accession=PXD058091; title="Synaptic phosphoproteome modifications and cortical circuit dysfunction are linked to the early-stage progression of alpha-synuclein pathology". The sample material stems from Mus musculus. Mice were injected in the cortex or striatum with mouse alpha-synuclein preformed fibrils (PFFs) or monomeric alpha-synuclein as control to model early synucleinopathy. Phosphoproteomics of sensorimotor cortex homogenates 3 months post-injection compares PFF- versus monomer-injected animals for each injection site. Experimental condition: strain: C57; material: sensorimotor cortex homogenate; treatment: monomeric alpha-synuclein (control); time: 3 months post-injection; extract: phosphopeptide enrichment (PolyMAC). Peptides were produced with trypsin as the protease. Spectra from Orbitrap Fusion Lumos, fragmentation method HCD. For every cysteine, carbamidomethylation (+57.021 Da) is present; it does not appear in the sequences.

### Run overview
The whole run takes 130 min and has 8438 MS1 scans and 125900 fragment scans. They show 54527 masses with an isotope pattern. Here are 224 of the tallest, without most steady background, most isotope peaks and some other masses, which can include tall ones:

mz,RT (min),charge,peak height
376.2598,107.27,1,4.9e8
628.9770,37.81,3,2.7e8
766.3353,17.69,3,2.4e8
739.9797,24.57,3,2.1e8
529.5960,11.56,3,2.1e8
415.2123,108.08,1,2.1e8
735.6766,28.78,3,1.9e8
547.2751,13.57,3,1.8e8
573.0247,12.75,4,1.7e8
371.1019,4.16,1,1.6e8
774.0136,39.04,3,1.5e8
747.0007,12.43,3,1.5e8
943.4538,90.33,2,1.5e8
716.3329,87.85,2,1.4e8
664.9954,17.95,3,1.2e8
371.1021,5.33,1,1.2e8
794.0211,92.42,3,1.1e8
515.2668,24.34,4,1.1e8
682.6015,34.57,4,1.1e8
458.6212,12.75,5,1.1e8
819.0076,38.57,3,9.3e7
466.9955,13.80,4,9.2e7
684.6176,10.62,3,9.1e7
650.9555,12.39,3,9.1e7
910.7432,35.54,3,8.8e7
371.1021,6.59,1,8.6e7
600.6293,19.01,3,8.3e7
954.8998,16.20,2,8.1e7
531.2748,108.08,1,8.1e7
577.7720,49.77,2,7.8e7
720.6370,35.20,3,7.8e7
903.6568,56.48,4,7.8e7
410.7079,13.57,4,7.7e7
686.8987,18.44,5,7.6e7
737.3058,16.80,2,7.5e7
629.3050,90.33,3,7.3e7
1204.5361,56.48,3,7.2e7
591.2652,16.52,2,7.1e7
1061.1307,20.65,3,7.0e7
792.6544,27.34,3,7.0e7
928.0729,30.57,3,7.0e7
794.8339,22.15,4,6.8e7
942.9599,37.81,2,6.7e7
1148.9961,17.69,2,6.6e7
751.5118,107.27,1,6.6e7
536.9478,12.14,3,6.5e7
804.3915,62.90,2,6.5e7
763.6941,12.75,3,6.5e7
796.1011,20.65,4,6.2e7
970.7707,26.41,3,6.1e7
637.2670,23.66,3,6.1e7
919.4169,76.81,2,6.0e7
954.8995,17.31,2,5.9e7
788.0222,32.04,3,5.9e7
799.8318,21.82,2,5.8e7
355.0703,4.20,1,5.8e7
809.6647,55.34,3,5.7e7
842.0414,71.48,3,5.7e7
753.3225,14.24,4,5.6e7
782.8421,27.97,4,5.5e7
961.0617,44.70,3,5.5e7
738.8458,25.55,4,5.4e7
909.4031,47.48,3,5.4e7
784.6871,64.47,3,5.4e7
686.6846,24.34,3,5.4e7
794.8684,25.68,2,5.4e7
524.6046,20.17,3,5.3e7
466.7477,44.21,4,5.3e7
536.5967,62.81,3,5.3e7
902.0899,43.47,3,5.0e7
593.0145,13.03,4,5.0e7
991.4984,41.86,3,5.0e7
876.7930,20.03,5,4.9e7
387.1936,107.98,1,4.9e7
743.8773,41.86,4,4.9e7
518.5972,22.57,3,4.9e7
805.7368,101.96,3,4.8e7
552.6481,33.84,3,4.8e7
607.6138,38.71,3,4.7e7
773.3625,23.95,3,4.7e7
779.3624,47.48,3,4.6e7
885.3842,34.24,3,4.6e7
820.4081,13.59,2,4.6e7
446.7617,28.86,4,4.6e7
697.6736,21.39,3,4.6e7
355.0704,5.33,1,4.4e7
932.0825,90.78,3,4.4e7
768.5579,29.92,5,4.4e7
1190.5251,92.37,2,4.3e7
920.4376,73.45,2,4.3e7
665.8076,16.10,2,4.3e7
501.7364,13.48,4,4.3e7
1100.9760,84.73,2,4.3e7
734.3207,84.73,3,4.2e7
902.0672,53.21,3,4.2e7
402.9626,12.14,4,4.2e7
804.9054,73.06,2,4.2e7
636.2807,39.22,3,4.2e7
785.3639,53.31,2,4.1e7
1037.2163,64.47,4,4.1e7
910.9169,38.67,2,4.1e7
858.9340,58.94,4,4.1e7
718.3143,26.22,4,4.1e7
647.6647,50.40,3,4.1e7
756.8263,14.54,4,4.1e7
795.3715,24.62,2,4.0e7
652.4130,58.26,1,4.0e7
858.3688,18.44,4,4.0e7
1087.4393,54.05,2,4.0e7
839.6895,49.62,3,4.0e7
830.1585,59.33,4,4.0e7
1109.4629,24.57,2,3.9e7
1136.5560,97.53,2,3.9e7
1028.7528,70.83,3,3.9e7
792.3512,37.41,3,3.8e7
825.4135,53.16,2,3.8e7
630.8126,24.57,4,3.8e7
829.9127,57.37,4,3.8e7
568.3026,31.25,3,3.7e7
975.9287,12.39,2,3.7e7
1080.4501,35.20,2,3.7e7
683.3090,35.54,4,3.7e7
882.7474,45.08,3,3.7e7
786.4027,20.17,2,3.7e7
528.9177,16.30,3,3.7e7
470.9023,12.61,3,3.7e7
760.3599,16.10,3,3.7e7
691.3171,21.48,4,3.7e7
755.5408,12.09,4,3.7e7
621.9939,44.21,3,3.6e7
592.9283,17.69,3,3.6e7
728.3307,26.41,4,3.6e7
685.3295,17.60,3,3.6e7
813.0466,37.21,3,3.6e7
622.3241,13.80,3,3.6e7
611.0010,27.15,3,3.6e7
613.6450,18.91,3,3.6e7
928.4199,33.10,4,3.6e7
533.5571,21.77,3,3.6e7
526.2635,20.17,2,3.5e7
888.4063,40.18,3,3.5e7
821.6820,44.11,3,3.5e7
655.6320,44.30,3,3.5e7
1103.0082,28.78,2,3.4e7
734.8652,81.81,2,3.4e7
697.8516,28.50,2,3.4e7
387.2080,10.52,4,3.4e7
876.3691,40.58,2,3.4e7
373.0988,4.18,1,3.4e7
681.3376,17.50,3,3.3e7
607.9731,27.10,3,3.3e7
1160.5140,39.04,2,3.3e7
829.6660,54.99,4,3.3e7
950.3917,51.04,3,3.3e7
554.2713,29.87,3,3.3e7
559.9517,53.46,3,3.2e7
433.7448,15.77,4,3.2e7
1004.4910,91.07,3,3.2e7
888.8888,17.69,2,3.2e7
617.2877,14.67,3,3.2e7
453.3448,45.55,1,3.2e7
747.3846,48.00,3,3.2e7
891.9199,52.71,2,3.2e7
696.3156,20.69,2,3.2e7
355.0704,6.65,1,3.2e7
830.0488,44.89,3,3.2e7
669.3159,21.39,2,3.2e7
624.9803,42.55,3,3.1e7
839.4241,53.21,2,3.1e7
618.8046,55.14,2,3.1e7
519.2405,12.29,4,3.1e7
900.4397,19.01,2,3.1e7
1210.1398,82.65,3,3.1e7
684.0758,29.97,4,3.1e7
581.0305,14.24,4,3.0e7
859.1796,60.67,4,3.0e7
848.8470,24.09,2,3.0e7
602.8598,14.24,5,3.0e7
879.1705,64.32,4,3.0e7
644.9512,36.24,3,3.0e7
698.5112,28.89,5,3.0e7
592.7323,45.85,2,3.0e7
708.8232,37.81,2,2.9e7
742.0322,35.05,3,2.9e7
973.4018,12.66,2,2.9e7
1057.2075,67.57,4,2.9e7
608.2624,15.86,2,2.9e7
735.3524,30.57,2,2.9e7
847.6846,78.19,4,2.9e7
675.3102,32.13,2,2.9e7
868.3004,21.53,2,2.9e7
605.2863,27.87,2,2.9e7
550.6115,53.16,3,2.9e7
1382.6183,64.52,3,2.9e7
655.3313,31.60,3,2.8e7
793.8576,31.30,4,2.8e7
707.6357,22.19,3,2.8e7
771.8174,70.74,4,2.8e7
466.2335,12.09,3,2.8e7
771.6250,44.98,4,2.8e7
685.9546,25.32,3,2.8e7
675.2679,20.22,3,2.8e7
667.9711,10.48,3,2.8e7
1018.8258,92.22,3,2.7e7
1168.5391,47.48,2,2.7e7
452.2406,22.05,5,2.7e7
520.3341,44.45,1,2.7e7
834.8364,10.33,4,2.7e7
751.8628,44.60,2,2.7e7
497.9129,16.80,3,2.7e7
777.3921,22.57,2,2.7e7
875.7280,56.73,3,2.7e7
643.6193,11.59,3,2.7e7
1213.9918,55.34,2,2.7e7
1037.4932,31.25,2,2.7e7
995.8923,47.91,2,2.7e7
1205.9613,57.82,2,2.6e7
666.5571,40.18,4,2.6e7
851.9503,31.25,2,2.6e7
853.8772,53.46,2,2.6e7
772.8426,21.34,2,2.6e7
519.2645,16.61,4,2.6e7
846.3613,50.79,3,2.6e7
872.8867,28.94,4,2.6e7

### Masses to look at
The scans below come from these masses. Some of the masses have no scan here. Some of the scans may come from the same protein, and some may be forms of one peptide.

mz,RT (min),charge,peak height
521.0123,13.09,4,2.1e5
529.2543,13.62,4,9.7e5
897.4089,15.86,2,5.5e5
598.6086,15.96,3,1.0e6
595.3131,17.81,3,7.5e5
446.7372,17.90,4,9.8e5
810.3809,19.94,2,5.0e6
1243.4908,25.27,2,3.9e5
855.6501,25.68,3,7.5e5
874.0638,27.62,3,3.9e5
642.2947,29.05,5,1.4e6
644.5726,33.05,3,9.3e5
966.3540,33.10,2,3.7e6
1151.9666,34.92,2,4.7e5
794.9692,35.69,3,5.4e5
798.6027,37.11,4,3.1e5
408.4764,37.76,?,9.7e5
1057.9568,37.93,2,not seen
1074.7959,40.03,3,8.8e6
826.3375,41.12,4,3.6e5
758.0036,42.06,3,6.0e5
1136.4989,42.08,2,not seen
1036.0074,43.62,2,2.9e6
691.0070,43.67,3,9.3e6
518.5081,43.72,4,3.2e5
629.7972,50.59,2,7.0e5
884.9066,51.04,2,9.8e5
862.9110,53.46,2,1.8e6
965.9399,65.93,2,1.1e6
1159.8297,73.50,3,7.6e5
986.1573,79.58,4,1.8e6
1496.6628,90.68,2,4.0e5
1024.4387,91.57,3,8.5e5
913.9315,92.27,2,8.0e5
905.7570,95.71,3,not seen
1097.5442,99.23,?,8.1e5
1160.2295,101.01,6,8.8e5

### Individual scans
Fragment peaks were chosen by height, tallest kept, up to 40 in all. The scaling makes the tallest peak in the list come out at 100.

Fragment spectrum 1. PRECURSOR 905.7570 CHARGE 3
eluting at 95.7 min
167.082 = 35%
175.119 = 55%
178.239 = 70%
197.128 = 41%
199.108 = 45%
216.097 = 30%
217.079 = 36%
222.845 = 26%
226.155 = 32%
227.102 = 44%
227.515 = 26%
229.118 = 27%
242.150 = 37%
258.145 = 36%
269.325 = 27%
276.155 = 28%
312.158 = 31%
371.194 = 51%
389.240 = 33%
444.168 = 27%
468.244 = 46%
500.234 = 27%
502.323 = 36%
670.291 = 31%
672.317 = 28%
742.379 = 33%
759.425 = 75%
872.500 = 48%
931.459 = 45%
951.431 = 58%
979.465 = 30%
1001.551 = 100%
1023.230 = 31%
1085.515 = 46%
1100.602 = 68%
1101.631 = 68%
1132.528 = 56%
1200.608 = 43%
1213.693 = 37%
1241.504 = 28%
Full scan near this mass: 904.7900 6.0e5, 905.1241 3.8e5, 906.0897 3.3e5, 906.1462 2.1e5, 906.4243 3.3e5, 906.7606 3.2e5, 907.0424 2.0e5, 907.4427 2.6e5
Candidate sequences: {"LS(ph)N(deam)GSIDSTDDTSQIVELQELLEK": "moderate, 80%", "something else": "very weak, 20%"}
From: Liprin-alpha-2 (Ppfia2, Q8BSS9), if the peptide is right
Marked peaks:
ion	m/z
y2-H2O+	258.145
y2+	276.155
int(ELQ)	371.194
y3+	389.240
int(ELQE)	500.234
y4+	502.323
y6+	759.425
y7+	872.500
y8+	1001.551
y10+	1213.693

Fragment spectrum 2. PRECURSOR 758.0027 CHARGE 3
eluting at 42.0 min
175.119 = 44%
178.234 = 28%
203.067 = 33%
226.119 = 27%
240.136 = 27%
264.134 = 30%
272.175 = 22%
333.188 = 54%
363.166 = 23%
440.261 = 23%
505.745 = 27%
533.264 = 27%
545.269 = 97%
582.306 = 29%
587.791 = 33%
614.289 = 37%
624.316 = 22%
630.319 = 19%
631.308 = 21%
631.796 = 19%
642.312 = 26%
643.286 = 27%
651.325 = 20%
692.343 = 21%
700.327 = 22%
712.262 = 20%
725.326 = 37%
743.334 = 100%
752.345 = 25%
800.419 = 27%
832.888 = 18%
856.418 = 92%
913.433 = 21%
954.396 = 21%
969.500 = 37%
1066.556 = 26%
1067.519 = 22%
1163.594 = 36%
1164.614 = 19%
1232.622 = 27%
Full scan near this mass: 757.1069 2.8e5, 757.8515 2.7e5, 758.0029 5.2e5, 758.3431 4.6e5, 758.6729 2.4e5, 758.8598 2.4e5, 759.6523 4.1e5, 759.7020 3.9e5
Candidate sequences: {"SDSQQAVKS(ph)PPLLES(ph)PDASR": "moderate, 70%", "SDS(ph)QQAVKSPPLLES(ph)PDASR": "very weak, 30%"}
From: Sorting nexin-17 (Snx17, Q8BVL3)
Marked peaks (first sequence):
ion	m/z
y1+	175.119
b2+	203.067
y5-H2O++	264.134
y3+	333.188
b10-H3PO4++	505.745
y5+	545.269
y11-H3PO4++	582.306
y6-H3PO4+	614.289
y6+	712.262
y7-H3PO4+	743.334
y8-H3PO4+	856.418
b9-H3PO4+	913.433
y8+	954.396
y9-H3PO4+	969.500
y10-H3PO4+	1066.556

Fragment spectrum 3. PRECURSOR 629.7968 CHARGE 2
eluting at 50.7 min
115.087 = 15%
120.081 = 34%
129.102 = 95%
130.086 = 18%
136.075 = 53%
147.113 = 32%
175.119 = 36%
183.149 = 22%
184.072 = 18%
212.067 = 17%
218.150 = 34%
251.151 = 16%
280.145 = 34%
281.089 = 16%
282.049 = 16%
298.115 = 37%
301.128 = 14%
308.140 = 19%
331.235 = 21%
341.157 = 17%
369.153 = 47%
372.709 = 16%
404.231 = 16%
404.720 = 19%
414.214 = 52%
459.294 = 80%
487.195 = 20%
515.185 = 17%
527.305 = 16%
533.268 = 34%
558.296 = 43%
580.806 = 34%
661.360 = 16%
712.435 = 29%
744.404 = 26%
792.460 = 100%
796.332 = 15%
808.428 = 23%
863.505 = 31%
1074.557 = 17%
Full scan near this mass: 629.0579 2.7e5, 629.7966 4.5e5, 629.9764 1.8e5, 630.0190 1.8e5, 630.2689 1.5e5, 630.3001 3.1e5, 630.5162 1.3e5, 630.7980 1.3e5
Candidate sequences: {"NS(ph)NAYGIGALAK": "very strong, 99%"}
From: Protein FAM131B (Fam131b, Q3TY60)
Marked peaks:
ion	m/z
y1-H2O+	129.102
y1-NH3+	130.086
imm Y	136.075
y1+	147.113
b2-H3PO4+	184.072
y2+	218.150
b2+	282.049
b3-H3PO4+	298.115
y3+	331.235
b4-H3PO4+	369.153
y5+	459.294
prec-H3PO4++	580.806
y8+	792.460
y9+	863.505

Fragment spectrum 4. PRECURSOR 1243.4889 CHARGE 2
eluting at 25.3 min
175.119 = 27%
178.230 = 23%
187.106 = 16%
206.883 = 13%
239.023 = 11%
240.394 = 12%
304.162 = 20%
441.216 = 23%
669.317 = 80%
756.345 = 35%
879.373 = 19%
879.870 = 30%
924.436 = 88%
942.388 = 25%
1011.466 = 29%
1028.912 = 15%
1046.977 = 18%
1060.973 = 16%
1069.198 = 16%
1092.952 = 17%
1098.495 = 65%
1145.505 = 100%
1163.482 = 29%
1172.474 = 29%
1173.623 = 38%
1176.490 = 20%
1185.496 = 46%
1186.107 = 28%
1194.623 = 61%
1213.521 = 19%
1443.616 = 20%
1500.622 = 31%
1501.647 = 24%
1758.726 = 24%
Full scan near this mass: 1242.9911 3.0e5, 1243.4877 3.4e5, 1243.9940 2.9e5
Candidate sequences: {"VSTGDTS(ph)PCGTEDSSPASPMHER selected as M+1": "weak, 45%", "VSTGDT(ph)SPCGTEDSSPASPMHER selected as M+1": "very weak, 25%", "VST(ph)GDTSPCGTEDSSPASPMHER selected as M+1": "very weak, 20%", "VS(ph)TGDTSPCGTEDSSPASPMHER selected as M+1": "very weak, 10%"}
From: Uncharacterized protein KIAA0930 homolog (Q3UE31)
Marked peaks (first sequence):
ion	m/z
y1+	175.119
b2+	187.106
y2+	304.162
y3+	441.216
y5+	669.317
y6+	756.345
y16++	879.373
y16++ isotope	879.870
y8+	924.436
y9+	1011.466
y10+	1098.495
y11+	1213.521
y13+	1443.616
y14+	1500.622

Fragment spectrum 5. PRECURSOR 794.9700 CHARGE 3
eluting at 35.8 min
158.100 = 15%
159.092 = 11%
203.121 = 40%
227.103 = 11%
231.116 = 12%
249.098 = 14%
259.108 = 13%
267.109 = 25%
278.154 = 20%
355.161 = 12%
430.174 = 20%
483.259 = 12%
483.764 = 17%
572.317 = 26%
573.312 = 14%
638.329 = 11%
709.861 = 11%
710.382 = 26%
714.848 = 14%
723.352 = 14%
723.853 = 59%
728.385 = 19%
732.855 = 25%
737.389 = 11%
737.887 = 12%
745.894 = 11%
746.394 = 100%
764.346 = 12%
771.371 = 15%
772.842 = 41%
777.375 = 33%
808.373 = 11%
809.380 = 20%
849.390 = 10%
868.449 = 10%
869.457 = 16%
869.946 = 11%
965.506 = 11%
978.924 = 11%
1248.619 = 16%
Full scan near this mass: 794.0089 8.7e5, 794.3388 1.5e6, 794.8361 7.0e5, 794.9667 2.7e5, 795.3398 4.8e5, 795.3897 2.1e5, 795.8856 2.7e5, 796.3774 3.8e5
Candidate sequences: {"MVSS(ph)EGSTES(ph)EHLEGMEAGQK": "very weak, 15%", "MVS(ph)SEGSTES(ph)EHLEGMEAGQK": "very weak, 10%", "MVSS(ph)EGST(ph)ESEHLEGMEAGQK": "very weak, 10%", "MVS(ph)SEGST(ph)ESEHLEGMEAGQK": "very weak, 5%", "something else": "weak, 60%"}
From: Liprin-alpha-2 (Ppfia2, Q8BSS9), if the peptide is right
Marked peaks (first sequence):
ion	m/z
a2+	203.121
b2+	231.116
y14-H3PO4++	764.346
y8+	849.390

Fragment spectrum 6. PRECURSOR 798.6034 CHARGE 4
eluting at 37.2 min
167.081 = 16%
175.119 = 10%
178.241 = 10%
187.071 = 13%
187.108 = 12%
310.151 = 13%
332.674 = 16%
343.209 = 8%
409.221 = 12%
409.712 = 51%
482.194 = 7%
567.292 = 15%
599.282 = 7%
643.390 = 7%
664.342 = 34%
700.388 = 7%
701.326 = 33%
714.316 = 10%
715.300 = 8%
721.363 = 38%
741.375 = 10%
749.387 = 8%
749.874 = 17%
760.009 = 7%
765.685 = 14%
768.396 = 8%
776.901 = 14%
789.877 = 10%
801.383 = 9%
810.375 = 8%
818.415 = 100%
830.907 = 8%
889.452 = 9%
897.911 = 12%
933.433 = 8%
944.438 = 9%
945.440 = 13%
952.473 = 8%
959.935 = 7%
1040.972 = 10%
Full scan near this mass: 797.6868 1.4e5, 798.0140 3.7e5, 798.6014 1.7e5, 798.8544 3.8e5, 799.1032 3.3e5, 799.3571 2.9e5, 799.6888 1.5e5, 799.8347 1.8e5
Candidate sequences: {"ADEPS(ph)PPAEEKDEGGGKEAAADAAPGPSASFR": "strong, 90%"}
From: General transcription factor 3C polypeptide 4 (Gtf3c4, Q8BMQ2)
Marked peaks:
ion	m/z
y1+	175.119
b2+	187.071
y6++	332.674
y3+	409.221
y8++	409.712
b5-H3PO4+	482.194
y5+	567.292
y6+	664.342
y7+	721.363
y8-NH3+	801.383
y8+	818.415
y9+	889.452

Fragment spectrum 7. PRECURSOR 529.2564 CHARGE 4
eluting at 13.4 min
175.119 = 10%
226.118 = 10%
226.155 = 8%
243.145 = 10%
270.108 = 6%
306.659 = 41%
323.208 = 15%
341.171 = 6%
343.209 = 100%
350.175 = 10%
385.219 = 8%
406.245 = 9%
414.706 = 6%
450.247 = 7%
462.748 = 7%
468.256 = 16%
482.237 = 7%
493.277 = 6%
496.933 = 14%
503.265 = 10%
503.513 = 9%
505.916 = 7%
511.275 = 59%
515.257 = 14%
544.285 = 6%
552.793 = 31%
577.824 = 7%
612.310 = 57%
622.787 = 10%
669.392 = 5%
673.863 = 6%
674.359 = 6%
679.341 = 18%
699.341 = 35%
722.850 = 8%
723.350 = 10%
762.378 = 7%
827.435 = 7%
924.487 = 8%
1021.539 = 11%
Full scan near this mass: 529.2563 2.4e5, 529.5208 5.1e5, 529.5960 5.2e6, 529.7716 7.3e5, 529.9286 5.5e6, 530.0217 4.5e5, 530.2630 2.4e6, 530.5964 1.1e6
Candidate sequences: {"GAPGPDGNNGAQGPPGPQGVQGGK": "weak, 60%", "something else": "weak, 40%"}
From: Collagen alpha-2(I) chain (Col1a2, Q01149), if the peptide is right
Marked peaks:
ion	m/z
b3+	226.118
y3-H2O+	243.145
y10++	462.748
y11++	511.275
y9+	827.435
y10+	924.487
y11+	1021.539

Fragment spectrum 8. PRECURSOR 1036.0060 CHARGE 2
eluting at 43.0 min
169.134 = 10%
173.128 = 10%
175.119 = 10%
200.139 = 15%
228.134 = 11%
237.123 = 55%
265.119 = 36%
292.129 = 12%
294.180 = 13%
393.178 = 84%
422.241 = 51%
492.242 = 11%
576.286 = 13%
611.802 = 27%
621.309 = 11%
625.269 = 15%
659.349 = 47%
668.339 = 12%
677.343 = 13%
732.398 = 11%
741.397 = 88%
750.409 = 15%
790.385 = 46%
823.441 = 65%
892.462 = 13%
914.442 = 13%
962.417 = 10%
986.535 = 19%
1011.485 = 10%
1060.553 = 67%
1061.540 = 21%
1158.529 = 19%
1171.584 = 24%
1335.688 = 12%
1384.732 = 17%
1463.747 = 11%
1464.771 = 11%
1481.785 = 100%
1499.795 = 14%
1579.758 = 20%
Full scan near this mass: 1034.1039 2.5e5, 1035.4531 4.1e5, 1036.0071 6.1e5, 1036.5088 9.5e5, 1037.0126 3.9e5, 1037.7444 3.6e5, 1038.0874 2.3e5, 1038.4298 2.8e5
Candidate sequences: {"TYQVPPVQPAS(ph)PGSHNALK": "strong, 90%"}
From: WD repeat-containing protein 7 (Wdr7, Q920I9)
Marked peaks:
ion	m/z
int(QV-CO)	200.139
int(QV)	228.134
a2+	237.123
b2+	265.119
int(YQ)	292.129
int(VPP)	294.180
b3+	393.178
int(QVPP)	422.241
b4+	492.242
b6-H2O+	668.339
y15-H3PO4++	741.397
y15++	790.385
y8+	823.441
y9-H3PO4+	892.462
y11-H3PO4+	1060.553
y11+	1158.529
y14-H3PO4+	1384.732
y15-H3PO4+	1481.785
y15+	1579.758

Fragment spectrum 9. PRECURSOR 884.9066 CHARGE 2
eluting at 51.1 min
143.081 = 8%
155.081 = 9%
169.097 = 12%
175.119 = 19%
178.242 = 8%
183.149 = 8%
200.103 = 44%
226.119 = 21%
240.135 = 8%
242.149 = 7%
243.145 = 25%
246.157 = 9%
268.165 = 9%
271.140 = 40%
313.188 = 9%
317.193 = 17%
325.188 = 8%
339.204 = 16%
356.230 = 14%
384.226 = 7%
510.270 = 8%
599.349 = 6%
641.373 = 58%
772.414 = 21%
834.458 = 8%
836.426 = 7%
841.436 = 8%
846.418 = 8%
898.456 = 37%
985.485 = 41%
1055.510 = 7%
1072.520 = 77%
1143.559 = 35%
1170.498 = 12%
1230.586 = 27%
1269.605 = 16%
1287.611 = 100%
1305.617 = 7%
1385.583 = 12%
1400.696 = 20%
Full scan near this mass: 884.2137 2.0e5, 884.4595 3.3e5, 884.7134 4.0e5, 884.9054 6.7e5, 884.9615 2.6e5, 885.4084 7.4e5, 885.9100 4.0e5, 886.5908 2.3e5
Candidate sequences: {"AAGALGSASSGS(ph)MPNLAAR": "very strong, 99%"}
From: FERM domain-containing protein 4A (Frmd4a, Q8BIE6)
Marked peaks:
ion	m/z
b2+	143.081
y1+	175.119
b3+	200.103
int(GAL)	242.149
a4+	243.145
y2+	246.157
b4+	271.140
int(AGAL)	313.188
y3+	317.193
int(PNL)	325.188
a5+	356.230
b5+	384.226
b7-H2O+	510.270
y6+	641.373
y7+	772.414
y8-H3PO4+	841.436
y9-H3PO4+	898.456
y10-H3PO4+	985.485
y11-H3PO4+	1072.520
y12-H3PO4+	1143.559
y11+	1170.498
y13-H3PO4+	1230.586
y14-H3PO4+	1287.611
y14+	1385.583
y15-H3PO4+	1400.696

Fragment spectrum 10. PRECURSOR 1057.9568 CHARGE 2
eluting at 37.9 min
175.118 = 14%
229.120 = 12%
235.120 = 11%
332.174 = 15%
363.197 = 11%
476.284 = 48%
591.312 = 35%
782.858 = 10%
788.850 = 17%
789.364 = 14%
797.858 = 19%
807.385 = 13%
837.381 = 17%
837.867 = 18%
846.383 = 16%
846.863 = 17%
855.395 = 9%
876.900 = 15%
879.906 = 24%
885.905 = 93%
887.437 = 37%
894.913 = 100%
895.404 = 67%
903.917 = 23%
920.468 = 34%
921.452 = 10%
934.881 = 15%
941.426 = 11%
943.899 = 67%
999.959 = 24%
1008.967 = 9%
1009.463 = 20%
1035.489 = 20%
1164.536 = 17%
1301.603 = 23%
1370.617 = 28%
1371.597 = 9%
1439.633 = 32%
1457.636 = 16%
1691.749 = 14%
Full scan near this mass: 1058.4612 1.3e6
Candidate sequences: {"VEPPHSS(ph)HEDLTDDLSTR": "moderate, 75%", "VEPPHS(ph)SHEDLTDDLSTR": "very weak, 25%"}
From: Transmembrane protein 94 (Tmem94, Q7TSH8)
Marked peaks (first sequence):
ion	m/z
y1+	175.118
b2+	229.120
int(PH)	235.120
int(PPH)	332.174
y3+	363.197
y4+	476.284
y5+	591.312
y7-H2O+	789.364
y14-H3PO4++	797.858
y7+	807.385
y15-H3PO4++	846.383
y14++	846.863
y16-H3PO4++	894.913
y8+	920.468
y16-H2O++	934.881
y16++	943.899
prec-H3PO4++	1008.967
prec-H3PO4++ isotope	1009.463
y9+	1035.489
y10+	1164.536
y11+	1301.603
y12-H3PO4+	1370.617
y13-H3PO4+	1457.636
y15-H3PO4+	1691.749

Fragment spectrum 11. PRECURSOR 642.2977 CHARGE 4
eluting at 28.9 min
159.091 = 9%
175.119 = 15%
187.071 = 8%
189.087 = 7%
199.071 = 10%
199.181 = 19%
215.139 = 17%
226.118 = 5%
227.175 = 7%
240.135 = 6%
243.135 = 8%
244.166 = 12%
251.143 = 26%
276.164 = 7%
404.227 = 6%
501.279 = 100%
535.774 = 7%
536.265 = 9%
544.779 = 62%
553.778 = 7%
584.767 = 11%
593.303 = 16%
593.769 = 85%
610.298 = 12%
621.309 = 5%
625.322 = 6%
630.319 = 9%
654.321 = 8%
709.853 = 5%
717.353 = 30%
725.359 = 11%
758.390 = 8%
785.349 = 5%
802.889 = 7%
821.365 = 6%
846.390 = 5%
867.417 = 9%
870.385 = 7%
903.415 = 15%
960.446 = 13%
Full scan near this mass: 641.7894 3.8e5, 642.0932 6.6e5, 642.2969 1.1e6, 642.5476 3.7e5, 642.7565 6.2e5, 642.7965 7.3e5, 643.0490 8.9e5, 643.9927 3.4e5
Candidate sequences: {"IISAHGCKVDNSS(ph)LTGESEPQTR": "very weak, 30%", "IISAHGCKVDNS(ph)SLTGESEPQTR": "very weak, 25%", "IIS(ph)AHGCKVDNSSLTGESEPQTR": "very weak, 20%", "IISAHGCKVDNSSLT(ph)GESEPQTR": "very weak, 15%"}
From: Sodium/potassium-transporting ATPase subunit alpha-3 (Atp1a3, Q6PIC6)
Marked peaks (first sequence):
ion	m/z
y1+	175.119
a2+	199.181
b2+	227.175
y4++	251.143
y2+	276.164
y3+	404.227
y4+	501.279
y5+	630.319
y6+	717.353
y7+	846.390
y8+	903.415

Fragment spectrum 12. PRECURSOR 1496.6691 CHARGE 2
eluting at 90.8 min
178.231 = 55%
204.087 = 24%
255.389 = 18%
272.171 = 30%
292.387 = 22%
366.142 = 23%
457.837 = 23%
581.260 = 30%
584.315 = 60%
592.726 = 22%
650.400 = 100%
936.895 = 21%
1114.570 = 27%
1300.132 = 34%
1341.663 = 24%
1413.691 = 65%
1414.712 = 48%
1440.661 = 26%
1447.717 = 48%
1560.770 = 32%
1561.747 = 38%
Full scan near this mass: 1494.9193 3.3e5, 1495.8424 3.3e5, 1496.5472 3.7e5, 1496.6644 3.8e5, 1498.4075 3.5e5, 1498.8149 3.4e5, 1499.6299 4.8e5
Candidate sequences: {"KTSFDQDS(ph)DVDIFPSDFTSEPPALPR selected as M+1": "very weak, 25%", "KTS(ph)FDQDSDVDIFPSDFTSEPPALPR selected as M+1": "very weak, 20%", "KT(ph)SFDQDSDVDIFPSDFTSEPPALPR selected as M+1": "very weak, 15%", "something else": "weak, 40%"}
From: DNA topoisomerase 2-beta (Top2b, Q64511), if the peptide is right
Marked peaks (first sequence):
ion	m/z
y2+	272.171
y6+	650.400
y10+	1114.570
y13+	1413.691
y14+	1560.770

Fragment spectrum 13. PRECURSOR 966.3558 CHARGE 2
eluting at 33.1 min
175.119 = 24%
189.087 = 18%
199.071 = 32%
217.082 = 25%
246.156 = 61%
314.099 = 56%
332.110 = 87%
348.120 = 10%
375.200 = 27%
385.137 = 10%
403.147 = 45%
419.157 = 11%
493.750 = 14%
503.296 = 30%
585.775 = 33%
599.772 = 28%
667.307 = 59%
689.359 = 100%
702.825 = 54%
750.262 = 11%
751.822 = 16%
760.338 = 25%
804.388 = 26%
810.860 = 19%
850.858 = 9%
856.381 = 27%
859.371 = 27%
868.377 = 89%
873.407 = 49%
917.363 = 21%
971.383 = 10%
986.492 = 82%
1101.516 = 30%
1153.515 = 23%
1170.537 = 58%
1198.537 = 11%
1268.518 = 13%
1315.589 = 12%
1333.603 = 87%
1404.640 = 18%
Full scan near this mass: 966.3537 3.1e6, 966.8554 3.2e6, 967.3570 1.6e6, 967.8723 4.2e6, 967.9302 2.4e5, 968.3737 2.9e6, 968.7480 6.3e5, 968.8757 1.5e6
Candidate sequences: {"DTDAYS(ph)DLS(ph)DGEKEAR": "very strong, 99%"}
From: Protein FAM131B (Fam131b, Q3TY60)
Marked peaks:
ion	m/z
y1+	175.119
a2+	189.087
b2-H2O+	199.071
b2+	217.082
y2+	246.156
b3-H2O+	314.099
b3+	332.110
y3+	375.200
b4-H2O+	385.137
b4+	403.147
y9-H3PO4++	493.750
y4+	503.296
y6+	689.359
b7-H3PO4+	750.262
y7+	804.388
y8-H3PO4+	873.407
prec-H3PO4++	917.363
y8+	971.383
y9-H3PO4+	986.492
y10-H3PO4+	1101.516
y11-H3PO4+	1268.518

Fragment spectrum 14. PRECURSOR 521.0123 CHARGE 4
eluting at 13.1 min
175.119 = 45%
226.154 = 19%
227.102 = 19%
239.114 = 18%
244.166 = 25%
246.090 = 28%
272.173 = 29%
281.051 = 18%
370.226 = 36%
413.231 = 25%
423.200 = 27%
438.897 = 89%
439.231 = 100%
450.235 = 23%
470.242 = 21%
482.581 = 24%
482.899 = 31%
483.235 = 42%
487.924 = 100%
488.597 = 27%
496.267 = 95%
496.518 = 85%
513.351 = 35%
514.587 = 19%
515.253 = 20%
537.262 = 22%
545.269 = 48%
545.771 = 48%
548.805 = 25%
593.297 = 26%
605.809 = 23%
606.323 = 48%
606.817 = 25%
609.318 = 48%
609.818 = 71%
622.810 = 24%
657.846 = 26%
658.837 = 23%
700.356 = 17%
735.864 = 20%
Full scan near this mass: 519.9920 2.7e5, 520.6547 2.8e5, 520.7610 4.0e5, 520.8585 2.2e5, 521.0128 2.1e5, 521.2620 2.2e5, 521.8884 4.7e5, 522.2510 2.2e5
Candidate sequences: no peptide assigned

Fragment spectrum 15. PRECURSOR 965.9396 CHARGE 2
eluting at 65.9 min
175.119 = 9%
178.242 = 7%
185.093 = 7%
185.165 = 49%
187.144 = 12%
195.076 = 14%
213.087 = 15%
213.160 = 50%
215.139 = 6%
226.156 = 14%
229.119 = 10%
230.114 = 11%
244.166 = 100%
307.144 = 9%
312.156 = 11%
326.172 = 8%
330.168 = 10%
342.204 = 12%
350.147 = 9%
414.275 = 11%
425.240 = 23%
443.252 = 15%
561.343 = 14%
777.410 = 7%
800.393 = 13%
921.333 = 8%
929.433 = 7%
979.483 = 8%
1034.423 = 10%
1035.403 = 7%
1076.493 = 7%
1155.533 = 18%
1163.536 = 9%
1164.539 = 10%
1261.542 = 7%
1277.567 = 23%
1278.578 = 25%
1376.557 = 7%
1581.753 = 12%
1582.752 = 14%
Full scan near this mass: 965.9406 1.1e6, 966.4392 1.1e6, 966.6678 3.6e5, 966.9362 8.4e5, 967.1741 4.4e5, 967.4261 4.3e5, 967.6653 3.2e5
Candidate sequences: {"IVETINS(ph)DSDSEFGIPK": "moderate, 80%", "IVETINSDS(ph)DSEFGIPK": "very weak, 15%"}
From: DNA topoisomerase 2-beta (Top2b, Q64511)
Marked peaks (first sequence):
ion	m/z
a2+	185.165
int(TI-CO)	187.144
b2+	213.160
int(TI)	215.139
y2-H2O+	226.156
int(VE)	229.119
y2+	244.166
int(VET-H2O)	312.156
int(VET)	330.168
b3+	342.204
y4+	414.275
b4-H2O+	425.240
b4+	443.252
y5+	561.343
y7+	777.410
y9+	979.483
y10-H2O+	1076.493
y11-H3PO4+	1163.536
y11-H3PO4+ isotope	1164.539
y12-H3PO4+	1277.567
y12-H3PO4+ isotope	1278.578

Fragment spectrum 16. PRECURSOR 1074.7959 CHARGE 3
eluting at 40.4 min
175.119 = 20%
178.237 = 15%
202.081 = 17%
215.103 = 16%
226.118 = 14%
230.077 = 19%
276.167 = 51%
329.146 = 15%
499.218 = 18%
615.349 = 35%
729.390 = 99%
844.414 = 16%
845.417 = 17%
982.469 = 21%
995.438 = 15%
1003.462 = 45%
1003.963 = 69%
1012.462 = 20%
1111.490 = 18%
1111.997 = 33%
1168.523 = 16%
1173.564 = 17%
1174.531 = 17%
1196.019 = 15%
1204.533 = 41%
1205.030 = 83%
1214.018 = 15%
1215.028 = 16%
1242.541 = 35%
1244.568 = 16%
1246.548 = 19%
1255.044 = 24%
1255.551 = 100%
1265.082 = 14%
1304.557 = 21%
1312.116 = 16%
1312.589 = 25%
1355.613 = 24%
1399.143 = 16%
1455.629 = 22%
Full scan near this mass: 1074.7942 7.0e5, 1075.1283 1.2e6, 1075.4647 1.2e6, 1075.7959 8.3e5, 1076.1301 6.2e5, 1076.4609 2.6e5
Candidate sequences: {"VDNSSLTGESEPQTRS(ph)PDCTHDNPLETR": "moderate, 70%", "VDNSSLTGESEPQT(ph)RSPDCTHDNPLETR": "very weak, 10%", "VDNSSLTGES(ph)EPQTRSPDCTHDNPLETR": "very weak, 5%", "something else": "very weak, 15%"}
From: Sodium/potassium-transporting ATPase subunit alpha-3 (Atp1a3, Q6PIC6)
Marked peaks (first sequence):
ion	m/z
y1+	175.119
int(NS)	202.081
b2+	215.103
int(PQ)	226.118
int(DN)	230.077
y2+	276.167
b3+	329.146
y5+	615.349
y6+	729.390
y7+	844.414
y7+ isotope	845.417
y17-H3PO4++	1003.462
y17-H3PO4++ isotope	1003.963
y19-H3PO4++	1111.490
y19-H3PO4++ isotope	1111.997
y21-H3PO4++	1204.533
y21-H3PO4++ isotope	1205.030
y22-H3PO4++	1255.044

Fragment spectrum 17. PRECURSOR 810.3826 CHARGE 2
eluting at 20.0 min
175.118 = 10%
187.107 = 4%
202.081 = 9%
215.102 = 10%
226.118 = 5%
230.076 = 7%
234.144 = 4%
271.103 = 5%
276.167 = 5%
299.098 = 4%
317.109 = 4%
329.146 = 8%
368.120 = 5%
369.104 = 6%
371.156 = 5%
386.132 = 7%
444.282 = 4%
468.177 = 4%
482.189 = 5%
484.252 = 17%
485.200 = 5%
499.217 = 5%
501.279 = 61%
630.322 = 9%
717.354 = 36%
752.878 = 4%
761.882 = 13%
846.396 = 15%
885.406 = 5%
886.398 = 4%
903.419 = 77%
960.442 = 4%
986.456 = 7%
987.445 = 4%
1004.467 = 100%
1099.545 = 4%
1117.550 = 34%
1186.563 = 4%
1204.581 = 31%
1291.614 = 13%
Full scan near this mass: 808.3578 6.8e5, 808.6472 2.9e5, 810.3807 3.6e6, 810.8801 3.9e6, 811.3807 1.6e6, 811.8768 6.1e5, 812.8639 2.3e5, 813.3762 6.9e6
Candidate sequences: {"VDNSSLTGESEPQTR": "very strong, 99%"}
From: Sodium/potassium-transporting ATPase subunit alpha-3 (Atp1a3, Q6PIC6) (or a close relative)
Marked peaks:
ion	m/z
y1+	175.118
a2+	187.107
int(NS)	202.081
b2+	215.102
int(PQ)	226.118
int(DN)	230.076
y2+	276.167
int(DNS-H2O)	299.098
int(DNS)	317.109
b3+	329.146
y4-NH3+	484.252
b5-H2O+	485.200
y4+	501.279
y5+	630.322
y7+	846.396
y8-NH3+	886.398
y9-H2O+	986.456
y9-NH3+	987.445
y9+	1004.467
y10-H2O+	1099.545
y10+	1117.550
y11-H2O+	1186.563
y11+	1204.581
y12+	1291.614

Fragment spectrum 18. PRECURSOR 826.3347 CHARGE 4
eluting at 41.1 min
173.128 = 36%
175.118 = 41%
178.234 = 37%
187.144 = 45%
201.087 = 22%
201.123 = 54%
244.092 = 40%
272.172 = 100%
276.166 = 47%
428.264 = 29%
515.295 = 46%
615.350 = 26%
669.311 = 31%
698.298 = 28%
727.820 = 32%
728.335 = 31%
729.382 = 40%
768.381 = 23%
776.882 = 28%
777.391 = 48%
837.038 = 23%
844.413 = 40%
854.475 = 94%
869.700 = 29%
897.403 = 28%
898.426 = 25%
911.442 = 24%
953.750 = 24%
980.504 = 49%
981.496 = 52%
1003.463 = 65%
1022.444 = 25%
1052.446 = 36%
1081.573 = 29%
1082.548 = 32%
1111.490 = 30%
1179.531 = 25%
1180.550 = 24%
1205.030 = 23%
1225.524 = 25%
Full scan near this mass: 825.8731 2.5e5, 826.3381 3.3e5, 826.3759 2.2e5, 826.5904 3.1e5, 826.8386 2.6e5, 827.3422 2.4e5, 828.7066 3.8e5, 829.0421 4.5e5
Candidate sequences: {"VDNSS(ph)LTGESEPQTRS(ph)PDCTHDNPLETR": "very weak, 30%", "VDNS(ph)SLTGESEPQTRS(ph)PDCTHDNPLETR": "very weak, 25%", "VDNSSLT(ph)GESEPQTRS(ph)PDCTHDNPLETR": "very weak, 15%", "VDNSS(ph)LTGESEPQT(ph)RSPDCTHDNPLETR": "very weak, 5%", "something else": "very weak, 25%"}
From: Sodium/potassium-transporting ATPase subunit alpha-3 (Atp1a3, Q6PIC6), if the peptide is right
Marked peaks (first sequence):
ion	m/z
y1+	175.118
y2+	276.166
y5+	615.350
y12++	727.820
y6+	729.382
y7+	844.413
y22+++	869.700
y17-H3PO4++	1003.463
y17++	1052.446
y19-H3PO4++	1111.490
y10-NH3+	1225.524

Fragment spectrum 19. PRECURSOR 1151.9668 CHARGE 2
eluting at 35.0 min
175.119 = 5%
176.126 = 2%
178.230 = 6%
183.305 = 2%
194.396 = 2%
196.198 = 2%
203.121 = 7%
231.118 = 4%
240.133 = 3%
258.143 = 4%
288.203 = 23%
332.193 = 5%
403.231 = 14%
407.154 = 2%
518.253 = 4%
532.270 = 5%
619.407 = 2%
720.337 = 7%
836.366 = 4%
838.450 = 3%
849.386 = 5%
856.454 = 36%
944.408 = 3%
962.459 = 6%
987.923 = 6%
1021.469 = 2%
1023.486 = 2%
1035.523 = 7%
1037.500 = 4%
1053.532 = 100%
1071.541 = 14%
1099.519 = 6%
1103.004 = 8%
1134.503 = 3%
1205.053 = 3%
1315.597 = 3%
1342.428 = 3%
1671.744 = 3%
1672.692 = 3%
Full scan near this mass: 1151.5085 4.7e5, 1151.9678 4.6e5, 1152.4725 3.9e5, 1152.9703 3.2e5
Candidate sequences: {"MVSSEGS(ph)TESEHLEGMEAGQK": "moderate, 70%", "MVSSEGST(ph)ESEHLEGMEAGQK": "very weak, 20%", "MVSS(ph)EGSTESEHLEGMEAGQK": "very weak, 5%"}
From: Liprin-alpha-2 (Ppfia2, Q8BSS9)
Marked peaks (first sequence):
ion	m/z
a2+	203.121
b2+	231.118
y2-NH3+	258.143
y3+	332.193
y4+	403.231
y5+	532.270
y7+	720.337
y16-H3PO4++	836.366
y8+	849.386
y18-H3PO4++	944.408
y9+	962.459
y19-H3PO4++	987.923
y10+	1099.519
y12+	1315.597
y16-H3PO4+	1671.744

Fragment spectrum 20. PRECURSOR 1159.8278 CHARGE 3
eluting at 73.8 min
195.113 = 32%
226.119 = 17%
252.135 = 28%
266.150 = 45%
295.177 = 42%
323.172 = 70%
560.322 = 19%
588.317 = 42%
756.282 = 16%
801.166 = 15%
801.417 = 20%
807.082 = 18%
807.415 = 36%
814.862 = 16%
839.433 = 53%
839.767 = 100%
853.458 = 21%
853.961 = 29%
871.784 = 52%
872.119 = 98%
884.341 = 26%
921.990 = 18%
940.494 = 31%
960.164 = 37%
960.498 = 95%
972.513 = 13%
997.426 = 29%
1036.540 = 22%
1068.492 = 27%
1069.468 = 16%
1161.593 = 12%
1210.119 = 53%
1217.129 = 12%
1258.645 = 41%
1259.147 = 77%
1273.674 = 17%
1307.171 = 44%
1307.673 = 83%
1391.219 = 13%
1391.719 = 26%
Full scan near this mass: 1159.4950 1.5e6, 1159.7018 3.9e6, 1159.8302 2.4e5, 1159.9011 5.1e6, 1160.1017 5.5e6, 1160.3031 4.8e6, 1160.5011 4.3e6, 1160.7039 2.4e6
Candidate sequences: {"VKAS(ph)PITNDGEDEFVPSDGLDKDEY(ph)AFSSGK": "very weak, 10%", "VKASPITNDGEDEFVPSDGLDKDEYAFS(ph)S(ph)GK": "very weak, 5%", "VKAS(ph)PITNDGEDEFVPS(ph)DGLDKDEYAFSSGK": "very weak, 5%", "VKAS(ph)PITNDGEDEFVPSDGLDKDEYAFS(ph)SGK": "very weak, 5%", "something else": "moderate, 75%"}
From: DNA topoisomerase 2-beta (Top2b, Q64511), if the peptide is right
Marked peaks (first sequence): none

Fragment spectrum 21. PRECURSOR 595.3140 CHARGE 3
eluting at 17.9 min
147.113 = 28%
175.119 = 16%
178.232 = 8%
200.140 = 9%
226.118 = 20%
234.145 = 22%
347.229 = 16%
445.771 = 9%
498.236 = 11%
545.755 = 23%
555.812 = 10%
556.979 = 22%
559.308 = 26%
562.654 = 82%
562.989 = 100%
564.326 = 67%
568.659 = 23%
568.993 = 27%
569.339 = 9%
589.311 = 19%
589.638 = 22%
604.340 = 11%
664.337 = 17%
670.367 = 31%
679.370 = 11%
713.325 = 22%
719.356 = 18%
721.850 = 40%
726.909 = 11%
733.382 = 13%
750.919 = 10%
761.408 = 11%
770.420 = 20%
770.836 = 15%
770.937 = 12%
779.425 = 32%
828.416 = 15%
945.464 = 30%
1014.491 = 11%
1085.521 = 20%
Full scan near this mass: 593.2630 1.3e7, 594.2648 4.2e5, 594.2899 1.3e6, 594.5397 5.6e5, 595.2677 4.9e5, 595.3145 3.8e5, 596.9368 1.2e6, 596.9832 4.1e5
Candidate sequences: {"KGPTRPPRPGT(ph)PDLSK": "strong, 90%"}
From: WD repeat-containing protein 7 (Wdr7, Q920I9)
Marked peaks:
ion	m/z
y1+	147.113
y2+	234.145
y3+	347.229
b8++	445.771
y5+	559.308
prec-H3PO4+++	562.654
prec-H3PO4+++ isotope	562.989
b11-H3PO4++	564.326
prec-H2O+++	589.311
prec-NH3+++	589.638
b13-H3PO4++	670.367
b13++	719.356
b14-H3PO4++	726.909
y14-H3PO4++	750.919
b15-H3PO4++	770.420
y15-H3PO4++	779.425
y15++	828.416

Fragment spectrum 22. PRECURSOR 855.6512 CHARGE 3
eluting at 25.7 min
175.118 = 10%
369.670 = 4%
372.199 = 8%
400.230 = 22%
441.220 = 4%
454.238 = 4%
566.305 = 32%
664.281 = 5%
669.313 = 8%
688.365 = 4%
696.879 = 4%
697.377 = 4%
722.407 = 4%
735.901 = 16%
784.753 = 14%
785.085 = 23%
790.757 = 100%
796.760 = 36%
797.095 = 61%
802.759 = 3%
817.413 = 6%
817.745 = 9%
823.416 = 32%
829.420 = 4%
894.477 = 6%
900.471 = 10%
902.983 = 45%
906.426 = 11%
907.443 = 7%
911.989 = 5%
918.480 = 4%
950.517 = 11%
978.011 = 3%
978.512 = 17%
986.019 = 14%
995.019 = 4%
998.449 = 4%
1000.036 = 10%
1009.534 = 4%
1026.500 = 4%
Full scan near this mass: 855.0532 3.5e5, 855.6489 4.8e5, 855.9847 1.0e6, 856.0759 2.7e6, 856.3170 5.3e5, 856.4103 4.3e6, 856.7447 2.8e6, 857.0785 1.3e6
Candidate sequences: {"VSTGDTSPCGTEDSS(ph)PAS(ph)PMHER": "very weak, 20%", "VSTGDTS(ph)PCGTEDSSPAS(ph)PMHER": "very weak, 20%", "VSTGDTSPCGTEDS(ph)SPAS(ph)PMHER": "very weak, 5%", "VS(ph)TGDTSPCGTEDSSPAS(ph)PMHER": "very weak, 5%", "something else": "weak, 50%"}
From: Uncharacterized protein KIAA0930 homolog (Q3UE31), if the peptide is right
Marked peaks (first sequence):
ion	m/z
y1+	175.118
y6-H3PO4++	369.670
y3+	441.220
y5+	669.313
y8-H3PO4+	906.426

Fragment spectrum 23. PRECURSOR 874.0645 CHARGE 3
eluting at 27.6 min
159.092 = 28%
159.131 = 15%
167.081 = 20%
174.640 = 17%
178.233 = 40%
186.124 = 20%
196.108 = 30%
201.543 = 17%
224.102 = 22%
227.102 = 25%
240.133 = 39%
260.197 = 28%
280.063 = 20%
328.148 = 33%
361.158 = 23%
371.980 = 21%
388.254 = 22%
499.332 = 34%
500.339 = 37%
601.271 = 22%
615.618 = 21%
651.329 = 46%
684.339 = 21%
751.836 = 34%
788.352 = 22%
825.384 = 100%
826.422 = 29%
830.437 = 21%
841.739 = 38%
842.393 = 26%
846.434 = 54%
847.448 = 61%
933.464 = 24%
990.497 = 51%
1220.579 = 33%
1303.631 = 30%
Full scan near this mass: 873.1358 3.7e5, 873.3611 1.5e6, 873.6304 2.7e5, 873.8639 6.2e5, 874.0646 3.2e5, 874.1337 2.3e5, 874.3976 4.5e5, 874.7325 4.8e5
Candidate sequences: {"ANQHTVKEDAGS(ph)PSQGSPETMQLK": "moderate, 65%", "ANQHTVKEDAGSPS(ph)QGSPETMQLK": "very weak, 15%", "ANQHT(ph)VKEDAGSPSQGSPETMQLK": "very weak, 5%"}
From: Y+L amino acid transporter 2 (Slc7a6, Q8BGK6)
Marked peaks (first sequence):
ion	m/z
y2+	260.197
int(PET)	328.148
y3+	388.254
b6+	651.329
y7+	846.434
y8+	933.464
y9+	990.497
b12-H3PO4+	1220.579

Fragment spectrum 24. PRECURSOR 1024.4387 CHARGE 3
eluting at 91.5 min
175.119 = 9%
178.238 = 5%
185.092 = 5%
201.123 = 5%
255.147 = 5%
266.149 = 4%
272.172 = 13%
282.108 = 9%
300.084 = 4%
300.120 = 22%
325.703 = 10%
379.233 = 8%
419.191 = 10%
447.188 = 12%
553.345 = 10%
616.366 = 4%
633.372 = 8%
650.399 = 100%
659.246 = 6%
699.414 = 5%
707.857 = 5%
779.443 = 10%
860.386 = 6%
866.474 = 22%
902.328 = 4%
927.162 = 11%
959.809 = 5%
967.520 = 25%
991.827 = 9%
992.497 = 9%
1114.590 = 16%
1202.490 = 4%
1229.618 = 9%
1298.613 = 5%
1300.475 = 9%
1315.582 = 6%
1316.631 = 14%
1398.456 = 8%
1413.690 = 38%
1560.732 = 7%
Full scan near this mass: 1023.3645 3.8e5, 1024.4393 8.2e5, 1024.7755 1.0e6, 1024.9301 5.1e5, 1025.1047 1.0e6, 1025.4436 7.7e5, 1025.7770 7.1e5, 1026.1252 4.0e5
Candidate sequences: {"KTS(ph)FDQDS(ph)DVDIFPSDFTSEPPALPR": "weak, 60%", "KT(ph)SFDQDS(ph)DVDIFPSDFTSEPPALPR": "weak, 40%"}
From: DNA topoisomerase 2-beta (Top2b, Q64511)
Marked peaks (first sequence):
ion	m/z
y1+	175.119
int(PS)	185.092
y2-NH3+	255.147
int(PPA)	266.149
y2+	272.172
int(PSD-H2O)	282.108
int(PSD)	300.120
y6++	325.703
int(PPAL)	379.233
int(FPSD)	447.188
y5+	553.345
y6-NH3+	633.372
y6+	650.399
b5+	659.246
y7+	779.443
y8+	866.474
b7+	902.328
y9+	967.520
y10+	1114.590
y11+	1229.618
b11-H3PO4+	1300.475
y12+	1316.631
b11+	1398.456
y13+	1413.690

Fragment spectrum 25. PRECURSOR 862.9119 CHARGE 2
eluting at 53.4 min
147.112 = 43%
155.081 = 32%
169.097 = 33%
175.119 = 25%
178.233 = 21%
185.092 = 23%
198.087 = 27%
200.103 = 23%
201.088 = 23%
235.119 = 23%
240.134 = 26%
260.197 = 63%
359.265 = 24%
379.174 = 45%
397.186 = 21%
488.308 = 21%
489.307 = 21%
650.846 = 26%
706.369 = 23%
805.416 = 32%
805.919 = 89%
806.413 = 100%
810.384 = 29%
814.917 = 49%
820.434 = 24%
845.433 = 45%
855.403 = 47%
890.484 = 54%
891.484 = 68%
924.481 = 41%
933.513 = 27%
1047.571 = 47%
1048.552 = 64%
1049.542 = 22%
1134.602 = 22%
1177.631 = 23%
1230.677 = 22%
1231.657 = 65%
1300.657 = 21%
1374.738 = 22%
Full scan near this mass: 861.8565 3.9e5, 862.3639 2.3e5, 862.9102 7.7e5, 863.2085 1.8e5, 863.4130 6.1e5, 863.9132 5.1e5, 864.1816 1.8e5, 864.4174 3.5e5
Candidate sequences: {"QAQS(ph)PSGVSSEVEVLK": "strong, 90%"}
From: Liprin-alpha-2 (Ppfia2, Q8BSS9)
Marked peaks:
ion	m/z
y1+	147.112
b2+	200.103
y2+	260.197
y3+	359.265
b4-H3PO4+	397.186
y4+	488.308
y8+	890.484

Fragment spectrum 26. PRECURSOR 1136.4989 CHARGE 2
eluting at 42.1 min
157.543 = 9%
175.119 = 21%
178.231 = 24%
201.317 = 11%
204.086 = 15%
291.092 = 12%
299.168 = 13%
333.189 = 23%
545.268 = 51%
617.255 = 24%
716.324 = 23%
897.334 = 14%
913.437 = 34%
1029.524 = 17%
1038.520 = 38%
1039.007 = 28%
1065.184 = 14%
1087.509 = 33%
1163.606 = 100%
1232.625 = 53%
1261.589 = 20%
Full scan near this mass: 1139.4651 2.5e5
Candidate sequences: {"SDSQQAVKS(ph)PPLLES(ph)PDASR": "strong, 90%"}
From: Sorting nexin-17 (Snx17, Q8BVL3)
Marked peaks:
ion	m/z
y1+	175.119
y3+	333.189
y5+	545.268
b6+	617.255
b7+	716.324
b9-H3PO4+	913.437
prec-H3PO4++	1087.509
y11-H3PO4+	1163.606
y11+	1261.589

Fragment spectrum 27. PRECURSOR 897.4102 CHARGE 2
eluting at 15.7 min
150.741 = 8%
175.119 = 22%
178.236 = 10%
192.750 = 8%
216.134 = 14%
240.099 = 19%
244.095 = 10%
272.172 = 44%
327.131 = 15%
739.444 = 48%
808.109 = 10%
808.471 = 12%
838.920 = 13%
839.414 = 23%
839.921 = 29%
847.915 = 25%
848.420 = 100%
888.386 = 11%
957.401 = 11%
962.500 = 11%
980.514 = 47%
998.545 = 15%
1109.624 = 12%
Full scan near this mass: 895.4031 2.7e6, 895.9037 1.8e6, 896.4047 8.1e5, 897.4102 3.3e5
Candidate sequences: {"(pyro)-QQSSSSKGDS(ph)PELKPR": "strong, 90%"}
From: Disabled homolog 2-interacting protein (Dab2ip, Q3UHC7)
Marked peaks:
ion	m/z
y1+	175.119
int(SK)	216.134
b2+	240.099
y2+	272.172
b3+	327.131
y6+	739.444
y7-H3PO4+	808.471
prec-H3PO4++	848.420
b10-H3PO4+	957.401
y9-H3PO4+	980.514

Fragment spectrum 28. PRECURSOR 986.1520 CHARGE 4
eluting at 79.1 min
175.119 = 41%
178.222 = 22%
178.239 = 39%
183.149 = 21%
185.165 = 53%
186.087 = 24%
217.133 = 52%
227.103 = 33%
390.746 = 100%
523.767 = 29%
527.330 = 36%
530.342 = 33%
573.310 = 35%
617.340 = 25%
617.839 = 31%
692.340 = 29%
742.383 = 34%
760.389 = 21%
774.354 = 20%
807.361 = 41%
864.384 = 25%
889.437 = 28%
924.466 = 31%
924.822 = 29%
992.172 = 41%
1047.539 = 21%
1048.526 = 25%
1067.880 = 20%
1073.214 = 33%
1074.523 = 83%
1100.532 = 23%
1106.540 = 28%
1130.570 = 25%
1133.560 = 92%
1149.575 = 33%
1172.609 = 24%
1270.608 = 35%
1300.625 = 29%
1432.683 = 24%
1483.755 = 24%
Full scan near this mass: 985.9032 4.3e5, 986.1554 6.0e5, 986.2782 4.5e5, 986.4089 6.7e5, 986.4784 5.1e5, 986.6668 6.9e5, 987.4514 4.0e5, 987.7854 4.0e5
Candidate sequences: {"GQT(ph)YATEWSDDESGNPFGGNEAN(deam)GGANPFEDDAKGVR selected as M+1": "weak, 55%", "something else": "weak, 45%"}
From: Protein kinase C and casein kinase substrate in neurons protein 1 (Pacsin1, Q61644), if the peptide is right
Marked peaks:
ion	m/z
y1+	175.119
b2+	186.087
y5+	530.342
y7-H2O+	742.383
y7+	760.389
y15++	774.354
y8+	889.437
y10+	1133.560
y12-H2O+	1300.625
y14+	1432.683

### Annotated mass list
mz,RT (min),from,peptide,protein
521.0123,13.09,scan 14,no label,-
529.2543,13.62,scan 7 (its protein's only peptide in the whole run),GAPGPDGNNGAQGPPGPQGVQGGK (uncertain),"Col1a2, if the peptide is right (rests on one peptide)"
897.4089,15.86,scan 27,(pyro)-QQSSSSKGDS(ph)PELKPR,Dab2ip
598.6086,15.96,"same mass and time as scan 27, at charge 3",(pyro)-QQSSSSKGDS(ph)PELKPR,Dab2ip
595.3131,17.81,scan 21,KGPTRPPRPGT(ph)PDLSK,Wdr7
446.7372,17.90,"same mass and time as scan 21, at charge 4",KGPTRPPRPGT(ph)PDLSK,Wdr7
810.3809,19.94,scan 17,VDNSSLTGESEPQTR,Atp1a3 (or a close relative)
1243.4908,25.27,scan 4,VSTGDTS(ph)PCGTEDSSPASPMHER selected as M+1 (site uncertain),Uncharacterized protein KIAA0930 homolog (Q3UE31)
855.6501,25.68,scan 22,VSTGDTSPCGTEDSS(ph)PAS(ph)PMHER (only a guess),"Uncharacterized protein KIAA0930 homolog (Q3UE31), if the peptide is right"
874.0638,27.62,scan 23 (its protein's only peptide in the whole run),ANQHTVKEDAGS(ph)PSQGSPETMQLK (site uncertain),Slc7a6 (rests on one peptide)
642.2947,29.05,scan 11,IISAHGCKVDNSS(ph)LTGESEPQTR (site uncertain),Atp1a3
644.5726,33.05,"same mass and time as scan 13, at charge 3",DTDAYS(ph)DLS(ph)DGEKEAR,Fam131b
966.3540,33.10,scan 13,DTDAYS(ph)DLS(ph)DGEKEAR,Fam131b
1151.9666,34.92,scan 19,MVSSEGS(ph)TESEHLEGMEAGQK (site uncertain),Ppfia2
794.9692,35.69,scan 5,MVSS(ph)EGSTES(ph)EHLEGMEAGQK (only a guess),"Ppfia2, if the peptide is right"
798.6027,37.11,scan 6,ADEPS(ph)PPAEEKDEGGGKEAAADAAPGPSASFR,Gtf3c4
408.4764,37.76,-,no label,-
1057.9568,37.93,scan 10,VEPPHSS(ph)HEDLTDDLSTR (site uncertain),Tmem94
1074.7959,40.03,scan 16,VDNSSLTGESEPQTRS(ph)PDCTHDNPLETR (site uncertain),Atp1a3
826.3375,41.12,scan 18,VDNSS(ph)LTGESEPQTRS(ph)PDCTHDNPLETR (only a guess),"Atp1a3, if the peptide is right"
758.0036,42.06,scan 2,SDSQQAVKS(ph)PPLLES(ph)PDASR (site uncertain),Snx17
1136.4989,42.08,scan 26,SDSQQAVKS(ph)PPLLES(ph)PDASR,Snx17
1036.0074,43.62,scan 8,TYQVPPVQPAS(ph)PGSHNALK,Wdr7
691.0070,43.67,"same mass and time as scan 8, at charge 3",TYQVPPVQPAS(ph)PGSHNALK,Wdr7
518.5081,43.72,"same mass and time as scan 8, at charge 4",TYQVPPVQPAS(ph)PGSHNALK,Wdr7
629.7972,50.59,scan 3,NS(ph)NAYGIGALAK,Fam131b
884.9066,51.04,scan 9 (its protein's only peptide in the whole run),AAGALGSASSGS(ph)MPNLAAR,Frmd4a (rests on one peptide)
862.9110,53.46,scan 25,QAQS(ph)PSGVSSEVEVLK,Ppfia2
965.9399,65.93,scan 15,IVETINS(ph)DSDSEFGIPK (site uncertain),Top2b
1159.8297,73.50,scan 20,VKAS(ph)PITNDGEDEFVPSDGLDKDEY(ph)AFSSGK (only a guess),"Top2b, if the peptide is right"
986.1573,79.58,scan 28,GQT(ph)YATEWSDDESGNPFGGNEAN(deam)GGANPFEDDAKGVR selected as M+1 (uncertain),"Pacsin1, if the peptide is right"
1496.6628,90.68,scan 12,KTSFDQDS(ph)DVDIFPSDFTSEPPALPR selected as M+1 (only a guess),"Top2b, if the peptide is right"
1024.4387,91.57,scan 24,KTS(ph)FDQDS(ph)DVDIFPSDFTSEPPALPR (site uncertain),Top2b
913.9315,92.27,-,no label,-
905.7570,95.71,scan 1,LS(ph)N(deam)GSIDSTDDTSQIVELQELLEK (uncertain),"Ppfia2, if the peptide is right"
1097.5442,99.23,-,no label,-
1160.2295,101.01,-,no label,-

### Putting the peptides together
- Scans 3 and 13: 2 peptides of Protein FAM131B (Fam131b, Q3TY60). These scans cover residues 46-57 and 109-124 of its 332 residues.
- Scans 8 and 21: 2 peptides of WD repeat-containing protein 7 (Wdr7, Q920I9). These scans cover residues 916-931 and 1445-1463 of its 1489 residues.
- Scans 11, 16 and 17: 3 peptides of Sodium/potassium-transporting ATPase subunit alpha-3 (Atp1a3, Q6PIC6). These scans cover residues 195-230 of its 1013 residues. 1 of the peptides could also come from a close relative. Scan 18 may belong here too.
- Scans 15 and 24: 2 peptides of DNA topoisomerase 2-beta (Top2b, Q64511). These scans cover residues 1503-1519 and 1561-1586 of its 1612 residues. Scans 12 and 20 may belong here too.
- Scans 19 and 25: 2 peptides of Liprin-alpha-2 (Ppfia2, Q8BSS9). These scans cover residues 160-175 and 230-250 of its 1257 residues. Scans 1 and 5 may belong here too.